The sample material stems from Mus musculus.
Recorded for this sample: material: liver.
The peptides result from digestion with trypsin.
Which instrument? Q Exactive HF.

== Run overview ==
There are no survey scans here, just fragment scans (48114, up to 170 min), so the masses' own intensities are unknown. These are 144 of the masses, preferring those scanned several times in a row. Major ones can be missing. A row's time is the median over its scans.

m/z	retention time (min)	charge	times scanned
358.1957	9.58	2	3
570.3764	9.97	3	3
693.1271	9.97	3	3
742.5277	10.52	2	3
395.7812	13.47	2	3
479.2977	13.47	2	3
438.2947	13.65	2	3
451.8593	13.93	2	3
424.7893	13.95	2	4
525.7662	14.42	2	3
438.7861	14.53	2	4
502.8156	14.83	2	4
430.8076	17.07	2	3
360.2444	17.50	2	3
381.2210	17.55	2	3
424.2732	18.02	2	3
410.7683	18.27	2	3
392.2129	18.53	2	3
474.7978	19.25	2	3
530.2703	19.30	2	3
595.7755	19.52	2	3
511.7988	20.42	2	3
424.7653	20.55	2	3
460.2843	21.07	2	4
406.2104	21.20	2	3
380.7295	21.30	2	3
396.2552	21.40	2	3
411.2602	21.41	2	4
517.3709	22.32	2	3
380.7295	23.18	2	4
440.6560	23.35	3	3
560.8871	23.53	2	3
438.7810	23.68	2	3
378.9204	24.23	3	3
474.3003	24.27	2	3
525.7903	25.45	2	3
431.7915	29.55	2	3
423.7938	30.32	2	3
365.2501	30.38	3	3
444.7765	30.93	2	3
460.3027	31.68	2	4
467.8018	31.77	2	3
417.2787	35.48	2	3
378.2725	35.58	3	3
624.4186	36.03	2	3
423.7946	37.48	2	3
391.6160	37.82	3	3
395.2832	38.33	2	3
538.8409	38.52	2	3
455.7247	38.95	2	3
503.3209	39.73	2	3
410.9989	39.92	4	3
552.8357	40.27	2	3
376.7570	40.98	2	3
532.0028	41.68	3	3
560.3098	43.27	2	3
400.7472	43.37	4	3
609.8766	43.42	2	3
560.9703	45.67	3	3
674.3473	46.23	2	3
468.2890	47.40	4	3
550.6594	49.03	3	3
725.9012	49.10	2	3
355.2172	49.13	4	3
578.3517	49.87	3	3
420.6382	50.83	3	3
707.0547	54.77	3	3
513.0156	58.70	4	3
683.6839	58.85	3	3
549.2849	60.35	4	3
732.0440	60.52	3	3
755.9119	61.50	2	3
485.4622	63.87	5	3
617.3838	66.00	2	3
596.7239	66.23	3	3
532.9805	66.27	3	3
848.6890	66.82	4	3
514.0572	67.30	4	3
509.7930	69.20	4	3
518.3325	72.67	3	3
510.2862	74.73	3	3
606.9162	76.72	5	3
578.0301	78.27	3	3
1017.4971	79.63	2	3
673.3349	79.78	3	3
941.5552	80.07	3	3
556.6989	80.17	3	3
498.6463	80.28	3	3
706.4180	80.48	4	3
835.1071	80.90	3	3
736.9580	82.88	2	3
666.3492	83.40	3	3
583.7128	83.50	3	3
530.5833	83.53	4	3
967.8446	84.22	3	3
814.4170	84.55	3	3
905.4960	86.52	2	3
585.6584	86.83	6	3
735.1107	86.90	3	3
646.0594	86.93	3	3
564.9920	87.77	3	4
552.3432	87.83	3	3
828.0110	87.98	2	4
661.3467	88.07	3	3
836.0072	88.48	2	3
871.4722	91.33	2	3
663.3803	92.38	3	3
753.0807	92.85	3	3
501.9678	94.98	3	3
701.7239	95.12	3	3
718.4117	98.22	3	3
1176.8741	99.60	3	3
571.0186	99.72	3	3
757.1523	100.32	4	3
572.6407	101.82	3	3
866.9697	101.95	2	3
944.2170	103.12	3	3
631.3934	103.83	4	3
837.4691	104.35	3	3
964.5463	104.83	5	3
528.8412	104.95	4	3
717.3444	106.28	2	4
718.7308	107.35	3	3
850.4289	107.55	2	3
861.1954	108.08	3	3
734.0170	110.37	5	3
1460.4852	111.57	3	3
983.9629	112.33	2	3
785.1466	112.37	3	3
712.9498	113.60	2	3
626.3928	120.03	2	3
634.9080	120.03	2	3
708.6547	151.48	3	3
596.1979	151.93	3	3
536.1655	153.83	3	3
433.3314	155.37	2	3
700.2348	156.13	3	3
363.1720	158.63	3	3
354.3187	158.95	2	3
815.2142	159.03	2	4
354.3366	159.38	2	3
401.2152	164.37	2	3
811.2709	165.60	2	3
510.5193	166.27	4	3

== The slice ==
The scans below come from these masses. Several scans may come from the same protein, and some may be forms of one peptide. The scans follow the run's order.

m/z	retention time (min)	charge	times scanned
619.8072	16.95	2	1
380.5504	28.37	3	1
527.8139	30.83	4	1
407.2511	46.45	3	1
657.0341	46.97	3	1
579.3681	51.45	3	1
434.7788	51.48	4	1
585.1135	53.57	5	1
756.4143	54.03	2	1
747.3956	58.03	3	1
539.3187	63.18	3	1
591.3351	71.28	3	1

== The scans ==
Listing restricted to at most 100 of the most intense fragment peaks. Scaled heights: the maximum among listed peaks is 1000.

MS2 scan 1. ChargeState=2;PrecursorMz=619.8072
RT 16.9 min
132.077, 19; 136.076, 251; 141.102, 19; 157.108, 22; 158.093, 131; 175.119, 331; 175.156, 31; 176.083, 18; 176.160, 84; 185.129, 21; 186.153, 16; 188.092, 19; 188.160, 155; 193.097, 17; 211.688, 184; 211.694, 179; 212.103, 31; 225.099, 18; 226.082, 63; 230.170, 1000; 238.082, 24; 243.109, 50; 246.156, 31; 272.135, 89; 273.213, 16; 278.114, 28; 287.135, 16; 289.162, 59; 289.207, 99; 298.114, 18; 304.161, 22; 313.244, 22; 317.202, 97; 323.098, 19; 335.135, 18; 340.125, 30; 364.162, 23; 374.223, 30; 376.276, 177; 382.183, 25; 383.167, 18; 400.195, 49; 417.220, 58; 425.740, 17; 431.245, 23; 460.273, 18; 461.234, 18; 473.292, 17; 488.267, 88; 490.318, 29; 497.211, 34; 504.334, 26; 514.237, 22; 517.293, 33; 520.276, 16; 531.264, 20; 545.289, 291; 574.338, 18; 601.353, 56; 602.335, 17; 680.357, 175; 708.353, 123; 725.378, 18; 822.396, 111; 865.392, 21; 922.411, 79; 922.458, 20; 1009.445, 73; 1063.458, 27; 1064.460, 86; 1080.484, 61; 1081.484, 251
Top hit: (tmt)-SGGGGYNQNR [0.99]
Protein: Heterogeneous nuclear ribonucleoprotein U-like protein 1 (Hnrnpul1, Q8VDM6)
Peak annotations:
y1	175.119
y2	289.162
y3	417.220
y4	531.264
y8	865.392
y9	922.411
b1	317.202
b2	374.223
b3	431.245
b4	488.267
b5	545.289
b6	708.353
b7	822.396
y1-H2O	157.108
y1-NH3	158.093
y2-NH3	272.135
y3-NH3	400.195
y4-NH3	514.237
a1	289.207
a4	460.273
a5	517.293
a6	680.357
internal GGY	278.114
internal GYN	335.135
Imm-Y	136.076
whole tag	230.170

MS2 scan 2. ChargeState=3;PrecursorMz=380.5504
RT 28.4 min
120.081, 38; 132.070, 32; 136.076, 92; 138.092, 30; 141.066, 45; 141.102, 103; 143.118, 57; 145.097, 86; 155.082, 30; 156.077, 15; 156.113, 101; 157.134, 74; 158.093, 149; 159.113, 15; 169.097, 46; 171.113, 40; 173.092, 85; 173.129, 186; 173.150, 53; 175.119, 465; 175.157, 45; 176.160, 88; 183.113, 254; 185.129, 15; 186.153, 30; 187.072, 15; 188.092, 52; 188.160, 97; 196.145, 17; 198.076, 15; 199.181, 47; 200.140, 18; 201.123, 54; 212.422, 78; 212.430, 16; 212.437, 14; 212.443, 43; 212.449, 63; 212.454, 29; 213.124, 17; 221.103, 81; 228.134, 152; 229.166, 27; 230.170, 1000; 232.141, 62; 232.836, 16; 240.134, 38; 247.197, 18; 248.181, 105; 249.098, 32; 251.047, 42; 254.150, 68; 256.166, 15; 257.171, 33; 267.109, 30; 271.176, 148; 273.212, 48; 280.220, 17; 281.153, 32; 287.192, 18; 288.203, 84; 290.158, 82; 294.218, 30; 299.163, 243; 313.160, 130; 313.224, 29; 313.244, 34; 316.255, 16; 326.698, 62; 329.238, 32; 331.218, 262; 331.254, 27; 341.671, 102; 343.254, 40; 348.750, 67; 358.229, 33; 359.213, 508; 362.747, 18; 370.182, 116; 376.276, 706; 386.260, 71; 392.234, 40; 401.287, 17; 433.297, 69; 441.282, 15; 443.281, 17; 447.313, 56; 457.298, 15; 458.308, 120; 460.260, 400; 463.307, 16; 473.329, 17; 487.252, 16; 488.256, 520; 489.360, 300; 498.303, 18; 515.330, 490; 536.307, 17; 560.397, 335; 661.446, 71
Top hit: (tmt)-EEHGGLIR [0.99]
Protein: Splicing factor U2AF 65 kDa subunit (U2af2, P26369)
Peak annotations:
y1	175.119
y2	288.203
y3	401.287
y4	458.308
y5	515.330
y6²⁺	326.698
b1	359.213
b2	488.256
b3²⁺	313.160
b4²⁺	341.671
b5²⁺	370.182
y1-NH3	158.093
y2-NH3	271.176
y4-NH3	441.282
y5-NH3	498.303
a1	331.218
a2	460.260
internal GGL	228.134
whole tag	230.170

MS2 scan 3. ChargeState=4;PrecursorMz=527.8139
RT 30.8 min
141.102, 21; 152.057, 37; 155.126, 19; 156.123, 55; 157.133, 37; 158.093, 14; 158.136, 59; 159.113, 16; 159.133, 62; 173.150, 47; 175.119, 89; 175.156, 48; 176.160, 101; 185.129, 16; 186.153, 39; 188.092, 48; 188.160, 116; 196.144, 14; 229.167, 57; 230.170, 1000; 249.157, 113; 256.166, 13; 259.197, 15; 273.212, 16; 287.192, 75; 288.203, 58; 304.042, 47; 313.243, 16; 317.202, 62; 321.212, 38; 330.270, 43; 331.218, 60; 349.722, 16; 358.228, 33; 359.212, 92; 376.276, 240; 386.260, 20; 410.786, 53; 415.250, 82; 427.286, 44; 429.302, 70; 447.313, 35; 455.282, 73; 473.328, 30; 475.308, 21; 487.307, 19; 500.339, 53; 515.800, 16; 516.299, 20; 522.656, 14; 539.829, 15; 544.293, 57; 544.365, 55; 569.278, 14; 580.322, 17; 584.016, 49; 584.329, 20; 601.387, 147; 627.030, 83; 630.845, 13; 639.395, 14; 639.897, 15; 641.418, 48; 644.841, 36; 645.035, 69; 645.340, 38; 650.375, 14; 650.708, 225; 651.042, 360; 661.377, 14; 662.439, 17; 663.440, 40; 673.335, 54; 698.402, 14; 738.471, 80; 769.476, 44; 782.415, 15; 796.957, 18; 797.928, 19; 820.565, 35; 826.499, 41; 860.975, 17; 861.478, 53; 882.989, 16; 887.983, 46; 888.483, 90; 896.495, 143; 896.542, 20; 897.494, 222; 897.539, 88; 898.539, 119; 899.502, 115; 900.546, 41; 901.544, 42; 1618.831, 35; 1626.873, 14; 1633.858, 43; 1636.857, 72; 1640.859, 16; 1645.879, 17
Top hit: (tmt)-EGQEK(tmt)EESK(tmt)K(tmt) [0.90]
Protein: 26S proteasome non-ATPase regulatory subunit 7 (Psmd7, P26516)
Peak annotations:
y1	376.276
y3	820.565
y3²⁺	410.786
y4²⁺	475.308
y5²⁺	539.829
y9³⁺	584.016
b1	359.212
b3	544.293
b4	673.335
b5²⁺	515.800
b6²⁺	580.322
b7²⁺	644.841
a1	331.218
a3	516.299
a4	645.340
whole tag	230.170

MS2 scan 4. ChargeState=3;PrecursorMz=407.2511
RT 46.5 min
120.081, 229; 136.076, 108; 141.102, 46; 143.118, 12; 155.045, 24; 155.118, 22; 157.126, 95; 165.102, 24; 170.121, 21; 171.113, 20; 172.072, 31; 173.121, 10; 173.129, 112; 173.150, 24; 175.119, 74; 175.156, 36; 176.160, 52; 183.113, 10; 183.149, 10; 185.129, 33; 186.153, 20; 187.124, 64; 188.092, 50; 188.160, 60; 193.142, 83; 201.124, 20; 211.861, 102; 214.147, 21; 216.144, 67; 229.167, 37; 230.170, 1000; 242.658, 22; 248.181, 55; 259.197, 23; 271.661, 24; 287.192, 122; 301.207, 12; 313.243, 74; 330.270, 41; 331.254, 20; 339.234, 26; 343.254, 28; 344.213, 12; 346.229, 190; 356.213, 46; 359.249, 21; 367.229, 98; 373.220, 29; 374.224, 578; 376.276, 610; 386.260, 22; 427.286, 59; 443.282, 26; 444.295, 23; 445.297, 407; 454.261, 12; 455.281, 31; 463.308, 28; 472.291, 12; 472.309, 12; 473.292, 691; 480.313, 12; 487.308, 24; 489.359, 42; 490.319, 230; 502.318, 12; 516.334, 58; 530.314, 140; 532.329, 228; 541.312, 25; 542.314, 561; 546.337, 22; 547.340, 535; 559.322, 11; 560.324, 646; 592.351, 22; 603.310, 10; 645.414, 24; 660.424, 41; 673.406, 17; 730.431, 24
Top hit: (tmt)-GSVSLGNK(tmt) [0.99]
Protein: Sorbitol dehydrogenase (Sord, Q64442)
Peak annotations:
y1	376.276
y2	490.319
y3	547.340
y4	660.424
b1	287.192
b2	374.224
b3	473.292
b4	560.324
b5	673.406
b6	730.431
y1-NH3	359.249
y2-H2O	472.309
y3-NH3	530.314
b2-H2O	356.213
b3-H2O	455.281
b4-H2O	542.314
a1	259.197
a2	346.229
a3	445.297
a4	532.329
a5	645.414
internal LG-CO	143.118
internal LG	171.113
internal GN	172.072
internal SL-CO	173.129
internal SL-H2O	183.113
internal SL	201.124
whole tag	230.170

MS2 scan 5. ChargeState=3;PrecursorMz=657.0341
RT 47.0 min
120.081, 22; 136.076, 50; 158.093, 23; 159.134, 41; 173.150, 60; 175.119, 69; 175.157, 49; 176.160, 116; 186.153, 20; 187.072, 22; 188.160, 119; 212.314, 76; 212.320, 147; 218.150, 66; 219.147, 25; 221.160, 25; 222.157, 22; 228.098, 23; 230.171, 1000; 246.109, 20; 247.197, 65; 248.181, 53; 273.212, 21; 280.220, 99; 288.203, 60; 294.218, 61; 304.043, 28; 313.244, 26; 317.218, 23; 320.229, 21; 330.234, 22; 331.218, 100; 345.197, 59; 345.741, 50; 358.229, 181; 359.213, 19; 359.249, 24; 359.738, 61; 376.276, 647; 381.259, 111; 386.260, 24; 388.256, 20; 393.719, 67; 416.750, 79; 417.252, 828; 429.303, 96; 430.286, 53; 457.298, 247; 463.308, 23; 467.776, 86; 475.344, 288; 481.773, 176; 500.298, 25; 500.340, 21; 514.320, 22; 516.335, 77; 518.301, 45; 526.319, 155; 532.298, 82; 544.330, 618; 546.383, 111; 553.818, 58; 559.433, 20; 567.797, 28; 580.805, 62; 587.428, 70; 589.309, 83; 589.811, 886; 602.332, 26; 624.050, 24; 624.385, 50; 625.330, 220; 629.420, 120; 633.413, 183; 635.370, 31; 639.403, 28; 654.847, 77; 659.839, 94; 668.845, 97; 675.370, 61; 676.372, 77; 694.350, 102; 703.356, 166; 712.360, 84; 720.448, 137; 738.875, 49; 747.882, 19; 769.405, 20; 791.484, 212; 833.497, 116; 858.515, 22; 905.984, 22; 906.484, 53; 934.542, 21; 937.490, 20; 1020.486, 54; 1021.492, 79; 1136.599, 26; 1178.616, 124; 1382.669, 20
Top hit: (tmt)-K(tmt)MDETDASSAVK(tmt) [0.99]
Protein: TAR DNA-binding protein 43 (Tardbp, Q921F2)
Peak annotations:
y1	376.276
y2	475.344
y3	546.383
y4	633.413
y5	720.448
y6	791.484
y9	1136.599
y11	1382.669
b1	587.428
b1²⁺	294.218
b2²⁺	359.738
b3	833.497
b3²⁺	417.252
b4²⁺	481.773
b5²⁺	532.298
b6	1178.616
b6²⁺	589.811
b7²⁺	625.330
b8²⁺	668.845
b9²⁺	712.360
b10²⁺	747.882
y1-NH3	359.249
b6-H2O²⁺	580.805
b8-H2O²⁺	659.839
b9-H2O²⁺	703.356
b10-H2O²⁺	738.875
a1	559.433
internal DA	187.072
internal ASS-H2O	228.098
internal ASS	246.109
whole tag	230.171

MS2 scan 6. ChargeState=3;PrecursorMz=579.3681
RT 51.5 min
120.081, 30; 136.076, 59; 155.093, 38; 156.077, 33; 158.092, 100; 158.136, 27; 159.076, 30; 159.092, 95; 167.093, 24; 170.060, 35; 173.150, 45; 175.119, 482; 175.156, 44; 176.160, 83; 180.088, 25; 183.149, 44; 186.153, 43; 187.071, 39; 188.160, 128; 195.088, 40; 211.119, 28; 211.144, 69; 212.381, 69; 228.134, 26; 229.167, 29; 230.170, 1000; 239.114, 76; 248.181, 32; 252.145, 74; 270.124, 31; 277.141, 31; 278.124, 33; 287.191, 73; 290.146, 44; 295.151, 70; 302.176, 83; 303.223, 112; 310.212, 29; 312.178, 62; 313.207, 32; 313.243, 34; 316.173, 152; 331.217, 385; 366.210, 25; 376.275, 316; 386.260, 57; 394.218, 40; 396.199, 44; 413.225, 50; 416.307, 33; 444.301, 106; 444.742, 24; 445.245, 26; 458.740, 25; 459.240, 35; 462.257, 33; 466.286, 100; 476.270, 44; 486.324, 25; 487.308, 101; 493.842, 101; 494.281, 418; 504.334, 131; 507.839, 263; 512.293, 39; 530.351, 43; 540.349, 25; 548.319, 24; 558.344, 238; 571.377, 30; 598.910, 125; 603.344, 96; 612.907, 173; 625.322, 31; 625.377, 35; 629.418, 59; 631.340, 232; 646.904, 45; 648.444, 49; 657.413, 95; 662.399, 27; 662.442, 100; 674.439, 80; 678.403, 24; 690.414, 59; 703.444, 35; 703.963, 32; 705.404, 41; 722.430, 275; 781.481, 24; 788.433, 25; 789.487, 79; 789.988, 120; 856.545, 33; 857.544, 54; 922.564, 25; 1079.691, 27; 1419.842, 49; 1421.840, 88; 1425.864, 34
Top hit: (tmt)-TLNVK(tmt)PLVTHR [0.99]
Protein: Sorbitol dehydrogenase (Sord, Q64442)
Peak annotations:
y1	175.119
y2	312.178
y3	413.225
y4	512.293
y5	625.377
y6	722.430
y7	1079.691
y7²⁺	540.349
y9²⁺	646.904
y10²⁺	703.444
b1	331.217
b2	444.301
b3	558.344
b4	657.413
b5²⁺	507.839
b7²⁺	612.907
b8²⁺	662.442
y1-NH3	158.092
y2-NH3	295.151
y3-NH3	396.199
y4-H2O	494.281
y6-NH3	705.404
b9-H2O²⁺	703.963
a1	303.223
a2	416.307
a3	530.351
a4	629.418
internal PLV	310.212
internal PLVTH	548.319
internal NVK(tmt)	571.377
whole tag	230.170

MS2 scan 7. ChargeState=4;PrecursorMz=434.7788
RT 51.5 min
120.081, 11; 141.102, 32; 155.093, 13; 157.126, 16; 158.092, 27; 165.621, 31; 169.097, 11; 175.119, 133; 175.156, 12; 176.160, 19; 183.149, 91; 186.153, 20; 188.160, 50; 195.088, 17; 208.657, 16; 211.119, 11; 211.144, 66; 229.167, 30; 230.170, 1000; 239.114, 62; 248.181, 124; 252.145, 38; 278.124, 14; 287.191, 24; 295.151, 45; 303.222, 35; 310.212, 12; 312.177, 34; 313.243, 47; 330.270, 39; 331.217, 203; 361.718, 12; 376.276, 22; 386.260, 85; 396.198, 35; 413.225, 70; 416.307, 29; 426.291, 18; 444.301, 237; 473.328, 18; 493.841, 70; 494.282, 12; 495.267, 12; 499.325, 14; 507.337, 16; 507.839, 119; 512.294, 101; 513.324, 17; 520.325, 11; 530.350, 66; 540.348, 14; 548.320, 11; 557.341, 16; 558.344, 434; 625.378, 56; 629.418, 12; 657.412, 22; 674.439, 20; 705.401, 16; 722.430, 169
Same neutral mass as scan 6, at another charge and at about the same time. Recurring here: that scan's b5²⁺, y1, y2, y3, y4, y5, y6 and y7²⁺.
Top hit: (tmt)-TLNVK(tmt)PLVTHR [0.99]
Protein: Sorbitol dehydrogenase (Sord, Q64442)
Peak annotations:
y1	175.119
y2	312.177
y3	413.225
y4	512.294
y5	625.378
y6	722.430
y6²⁺	361.718
y7²⁺	540.348
b1	331.217
b2	444.301
b3	558.344
b4	657.412
b5²⁺	507.839
y1-NH3	158.092
y2-NH3	295.151
y3-NH3	396.198
y4-H2O	494.282
y4-NH3	495.267
y6-NH3	705.401
b2-H2O	426.291
b5-NH3²⁺	499.325
a1	303.222
a2	416.307
a3	530.350
a4	629.418
internal PL-CO	183.149
internal TH-CO	211.119
internal PL	211.144
internal TH	239.114
internal PLV	310.212
internal PLVTH	548.320
whole tag	230.170

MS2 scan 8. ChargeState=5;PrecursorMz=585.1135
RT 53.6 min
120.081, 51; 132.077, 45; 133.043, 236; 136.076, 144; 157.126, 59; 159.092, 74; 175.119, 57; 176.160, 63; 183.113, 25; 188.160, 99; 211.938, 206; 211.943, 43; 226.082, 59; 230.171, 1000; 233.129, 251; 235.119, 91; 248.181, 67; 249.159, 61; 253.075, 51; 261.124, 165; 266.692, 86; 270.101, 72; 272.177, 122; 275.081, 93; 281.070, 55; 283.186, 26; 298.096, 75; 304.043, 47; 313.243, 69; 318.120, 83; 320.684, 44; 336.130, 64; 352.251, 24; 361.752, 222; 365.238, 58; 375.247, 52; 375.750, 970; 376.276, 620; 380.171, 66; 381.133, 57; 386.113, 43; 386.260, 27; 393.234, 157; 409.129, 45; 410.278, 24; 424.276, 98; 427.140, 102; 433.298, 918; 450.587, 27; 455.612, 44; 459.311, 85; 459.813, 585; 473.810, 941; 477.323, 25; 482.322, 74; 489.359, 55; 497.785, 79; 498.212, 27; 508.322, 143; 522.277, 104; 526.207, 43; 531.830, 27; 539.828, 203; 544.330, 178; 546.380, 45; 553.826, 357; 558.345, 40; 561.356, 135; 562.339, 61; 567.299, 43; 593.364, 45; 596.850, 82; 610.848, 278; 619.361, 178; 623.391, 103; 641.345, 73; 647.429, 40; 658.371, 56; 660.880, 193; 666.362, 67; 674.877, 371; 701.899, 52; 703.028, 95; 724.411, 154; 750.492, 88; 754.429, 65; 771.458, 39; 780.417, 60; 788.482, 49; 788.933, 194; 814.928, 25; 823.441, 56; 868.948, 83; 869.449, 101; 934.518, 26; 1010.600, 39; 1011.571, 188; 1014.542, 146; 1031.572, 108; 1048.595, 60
Top hit: (tmt)-YK(tmt)PVC(cam)NQVEC(cam)HPYLNQGK(tmt) [0.99]
Protein: Estradiol 17 beta-dehydrogenase 5 (Akr1c6, P70694)
Peak annotations:
y1	376.276
y2	433.298
y3	561.356
y5	788.482
y7	1048.595
b1	393.234
b2	750.492
b2²⁺	375.750
b3²⁺	424.276
b4²⁺	473.810
b5²⁺	553.826
b6²⁺	610.848
b7²⁺	674.877
b8²⁺	724.411
b9²⁺	788.933
b10²⁺	868.948
y3-NH3	544.330
y4-NH3	658.371
y5-NH3	771.458
y6-NH3	934.518
y7-NH3	1031.572
b7-NH3²⁺	666.362
b9-NH3²⁺	780.417
a1	365.238
internal PY-CO	233.129
internal HP	235.119
internal PY	261.124
internal C(cam)H-CO	270.101
internal C(cam)N	275.081
internal C(cam)H	298.096
internal EC(cam)H-H2O	409.129
internal EC(cam)H	427.140
internal VEC(cam)H	526.207
Imm-C(cam)	133.043
Imm-Y	136.076
whole tag	230.171
b10²⁺+i	869.449

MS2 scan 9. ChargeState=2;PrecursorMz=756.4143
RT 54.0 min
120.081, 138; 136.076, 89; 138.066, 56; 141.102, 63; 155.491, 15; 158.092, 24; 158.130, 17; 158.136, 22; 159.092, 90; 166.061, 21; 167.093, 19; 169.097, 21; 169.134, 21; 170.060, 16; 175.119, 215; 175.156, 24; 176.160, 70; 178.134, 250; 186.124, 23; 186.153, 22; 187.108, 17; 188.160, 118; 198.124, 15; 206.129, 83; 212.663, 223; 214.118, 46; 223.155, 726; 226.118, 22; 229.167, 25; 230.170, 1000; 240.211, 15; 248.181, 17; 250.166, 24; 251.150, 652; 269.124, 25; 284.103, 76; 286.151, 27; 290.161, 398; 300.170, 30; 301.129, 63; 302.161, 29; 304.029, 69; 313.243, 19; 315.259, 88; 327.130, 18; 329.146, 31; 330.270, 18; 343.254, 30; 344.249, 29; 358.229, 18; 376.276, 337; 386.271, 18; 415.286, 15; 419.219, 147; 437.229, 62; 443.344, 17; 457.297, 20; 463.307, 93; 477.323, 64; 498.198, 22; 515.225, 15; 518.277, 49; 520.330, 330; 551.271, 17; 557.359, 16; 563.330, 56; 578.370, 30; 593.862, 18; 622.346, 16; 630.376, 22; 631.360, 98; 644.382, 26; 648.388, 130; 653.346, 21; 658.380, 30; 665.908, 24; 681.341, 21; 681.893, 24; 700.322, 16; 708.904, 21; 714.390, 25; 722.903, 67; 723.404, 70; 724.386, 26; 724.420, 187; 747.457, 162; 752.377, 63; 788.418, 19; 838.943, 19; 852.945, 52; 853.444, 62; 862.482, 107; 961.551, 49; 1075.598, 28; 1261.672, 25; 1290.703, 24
Top hit: HLWNVDVQGSK(tmt) [0.99]
Protein: Argininosuccinate lyase (Asl, Q91YI0)
Peak annotations:
y1	376.276
y2	463.307
y3	520.330
y4	648.388
y5	747.457
y6	862.482
y7	961.551
y8	1075.598
y9	1261.672
b2	251.150
b3	437.229
b4	551.271
y4-H2O	630.376
y4-NH3	631.360
b3-H2O	419.219
a2	223.155
internal NVD	329.146
internal WNVD	515.225
Imm-W	159.092
whole tag	230.170

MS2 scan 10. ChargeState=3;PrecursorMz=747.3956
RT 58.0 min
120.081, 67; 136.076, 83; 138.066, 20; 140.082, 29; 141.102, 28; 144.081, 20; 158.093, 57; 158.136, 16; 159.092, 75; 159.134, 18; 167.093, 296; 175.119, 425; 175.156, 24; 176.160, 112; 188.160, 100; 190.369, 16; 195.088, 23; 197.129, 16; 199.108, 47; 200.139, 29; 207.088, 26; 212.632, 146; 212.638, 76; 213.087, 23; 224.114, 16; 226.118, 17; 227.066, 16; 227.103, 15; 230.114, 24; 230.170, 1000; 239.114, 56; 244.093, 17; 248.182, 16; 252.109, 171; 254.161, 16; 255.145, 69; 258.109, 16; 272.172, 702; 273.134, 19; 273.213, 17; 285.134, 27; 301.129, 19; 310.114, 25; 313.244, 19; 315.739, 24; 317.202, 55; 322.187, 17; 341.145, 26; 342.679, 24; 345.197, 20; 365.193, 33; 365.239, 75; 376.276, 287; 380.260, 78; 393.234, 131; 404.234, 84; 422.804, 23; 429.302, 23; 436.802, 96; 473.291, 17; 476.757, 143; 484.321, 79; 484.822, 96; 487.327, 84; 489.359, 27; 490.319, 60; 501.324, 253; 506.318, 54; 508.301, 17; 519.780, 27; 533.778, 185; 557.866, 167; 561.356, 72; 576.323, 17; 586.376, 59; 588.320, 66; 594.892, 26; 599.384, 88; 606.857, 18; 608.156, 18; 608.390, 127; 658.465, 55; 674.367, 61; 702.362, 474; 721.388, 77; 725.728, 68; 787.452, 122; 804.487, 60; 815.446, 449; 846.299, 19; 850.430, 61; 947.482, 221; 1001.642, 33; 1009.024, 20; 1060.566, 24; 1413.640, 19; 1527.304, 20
Top hit: unknown

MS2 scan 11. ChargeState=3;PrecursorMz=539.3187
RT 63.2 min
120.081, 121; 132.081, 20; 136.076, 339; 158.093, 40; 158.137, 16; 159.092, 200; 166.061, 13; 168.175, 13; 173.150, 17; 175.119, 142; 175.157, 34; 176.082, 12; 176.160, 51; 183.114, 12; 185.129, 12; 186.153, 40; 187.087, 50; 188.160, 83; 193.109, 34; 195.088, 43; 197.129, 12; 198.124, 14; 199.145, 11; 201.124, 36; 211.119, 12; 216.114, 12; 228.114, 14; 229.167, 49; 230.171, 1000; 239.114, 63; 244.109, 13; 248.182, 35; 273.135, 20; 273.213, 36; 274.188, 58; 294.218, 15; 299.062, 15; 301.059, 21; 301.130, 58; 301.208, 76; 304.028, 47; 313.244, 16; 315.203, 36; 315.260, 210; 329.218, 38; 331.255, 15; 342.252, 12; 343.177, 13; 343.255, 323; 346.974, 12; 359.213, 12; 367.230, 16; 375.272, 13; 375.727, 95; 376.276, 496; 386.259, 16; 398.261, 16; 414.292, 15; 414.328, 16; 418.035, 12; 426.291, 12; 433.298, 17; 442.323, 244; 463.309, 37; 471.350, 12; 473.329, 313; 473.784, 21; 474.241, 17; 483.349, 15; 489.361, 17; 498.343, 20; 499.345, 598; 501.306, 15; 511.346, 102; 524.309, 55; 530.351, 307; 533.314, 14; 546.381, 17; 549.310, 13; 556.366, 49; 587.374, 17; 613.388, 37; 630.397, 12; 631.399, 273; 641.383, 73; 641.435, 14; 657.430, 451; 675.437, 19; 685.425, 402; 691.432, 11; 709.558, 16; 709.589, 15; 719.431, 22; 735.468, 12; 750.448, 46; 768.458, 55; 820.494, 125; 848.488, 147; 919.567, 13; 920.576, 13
Top hit: (tmt)-IVGWYHTGPK(tmt) [0.99]
Protein: 26S proteasome non-ATPase regulatory subunit 7 (Psmd7, P26516)
Peak annotations:
y1	376.276
y2	473.329
y3	530.351
y4	631.399
y5	768.458
b1	343.255
b2	442.323
b3	499.345
b4	685.425
b5	848.488
y4-H2O	613.388
y5-H2O	750.448
y5-H2O²⁺	375.727
a1	315.260
a2	414.328
a3	471.350
a4	657.430
a5	820.494
parent-H2O³⁺	533.314
internal HT-CO	211.119
internal GW-CO	216.114
internal HT	239.114
internal GW	244.109
internal YH-CO	273.135
internal YH	301.130
internal VGW	343.177
Imm-Y	136.076
Imm-W	159.092
whole tag	230.171

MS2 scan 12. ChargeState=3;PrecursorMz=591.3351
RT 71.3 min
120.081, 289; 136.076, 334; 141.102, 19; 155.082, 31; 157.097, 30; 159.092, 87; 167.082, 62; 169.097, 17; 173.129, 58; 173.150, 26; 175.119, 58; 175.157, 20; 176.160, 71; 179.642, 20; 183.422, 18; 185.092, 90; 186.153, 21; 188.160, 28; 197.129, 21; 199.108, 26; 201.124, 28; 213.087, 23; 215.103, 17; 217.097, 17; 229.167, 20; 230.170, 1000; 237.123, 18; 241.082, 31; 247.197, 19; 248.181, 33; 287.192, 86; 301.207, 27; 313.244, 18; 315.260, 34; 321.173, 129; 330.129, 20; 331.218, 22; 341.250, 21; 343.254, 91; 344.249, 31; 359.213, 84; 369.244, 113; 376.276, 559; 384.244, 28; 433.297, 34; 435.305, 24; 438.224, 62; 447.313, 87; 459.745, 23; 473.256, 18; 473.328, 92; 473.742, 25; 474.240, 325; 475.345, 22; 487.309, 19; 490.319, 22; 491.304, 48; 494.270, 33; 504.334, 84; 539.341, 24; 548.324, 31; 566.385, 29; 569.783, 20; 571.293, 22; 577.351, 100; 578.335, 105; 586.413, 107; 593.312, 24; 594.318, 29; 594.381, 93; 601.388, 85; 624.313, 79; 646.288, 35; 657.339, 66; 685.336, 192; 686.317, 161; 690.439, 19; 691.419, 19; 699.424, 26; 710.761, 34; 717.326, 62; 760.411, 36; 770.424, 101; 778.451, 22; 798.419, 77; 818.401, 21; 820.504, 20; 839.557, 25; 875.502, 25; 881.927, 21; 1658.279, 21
Top hit: (tmt)-EDPNLVPSISN(deam)K(tmt) [0.99]
Protein: Cytochrome c oxidase subunit 5B, mitochondrial (Cox5b, P19536)
Peak annotations:
y1	376.276
y2	491.304
y3	578.335
y4	691.419
y5	778.451
y6	875.502
b1	359.213
b2	474.240
b3	571.293
b4	685.336
b5	798.419
a1	331.218
a4	657.339
a5	770.424
whole tag	230.170

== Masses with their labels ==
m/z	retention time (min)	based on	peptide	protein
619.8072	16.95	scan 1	(tmt)-SGGGGYNQNR	Hnrnpul1
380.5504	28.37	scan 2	(tmt)-EEHGGLIR	U2af2
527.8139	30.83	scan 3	(tmt)-EGQEK(tmt)EESK(tmt)K(tmt)	Psmd7
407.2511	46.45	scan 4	(tmt)-GSVSLGNK(tmt)	Sord
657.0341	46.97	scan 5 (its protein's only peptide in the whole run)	(tmt)-K(tmt)MDETDASSAVK(tmt)	Tardbp (rests on one peptide)
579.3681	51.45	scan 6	(tmt)-TLNVK(tmt)PLVTHR	Sord
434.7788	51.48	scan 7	(tmt)-TLNVK(tmt)PLVTHR	Sord
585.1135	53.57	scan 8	(tmt)-YK(tmt)PVC(cam)NQVEC(cam)HPYLNQGK(tmt)	Akr1c6
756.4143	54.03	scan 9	HLWNVDVQGSK(tmt)	Asl
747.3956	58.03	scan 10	no label	-
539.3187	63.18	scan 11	(tmt)-IVGWYHTGPK(tmt)	Psmd7
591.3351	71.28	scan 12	(tmt)-EDPNLVPSISN(deam)K(tmt)	Cox5b

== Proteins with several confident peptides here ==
- Scans 3 and 11: 2 peptides of 26S proteasome non-ATPase regulatory subunit 7 (Psmd7, P26516). These scans cover residues 91-100 and 289-298 of its 321 residues.
- Scans 4, 6 and 7: 2 peptides of Sorbitol dehydrogenase (Sord, Q64442). These scans cover residues 168-175 and 315-325 of its 357 residues.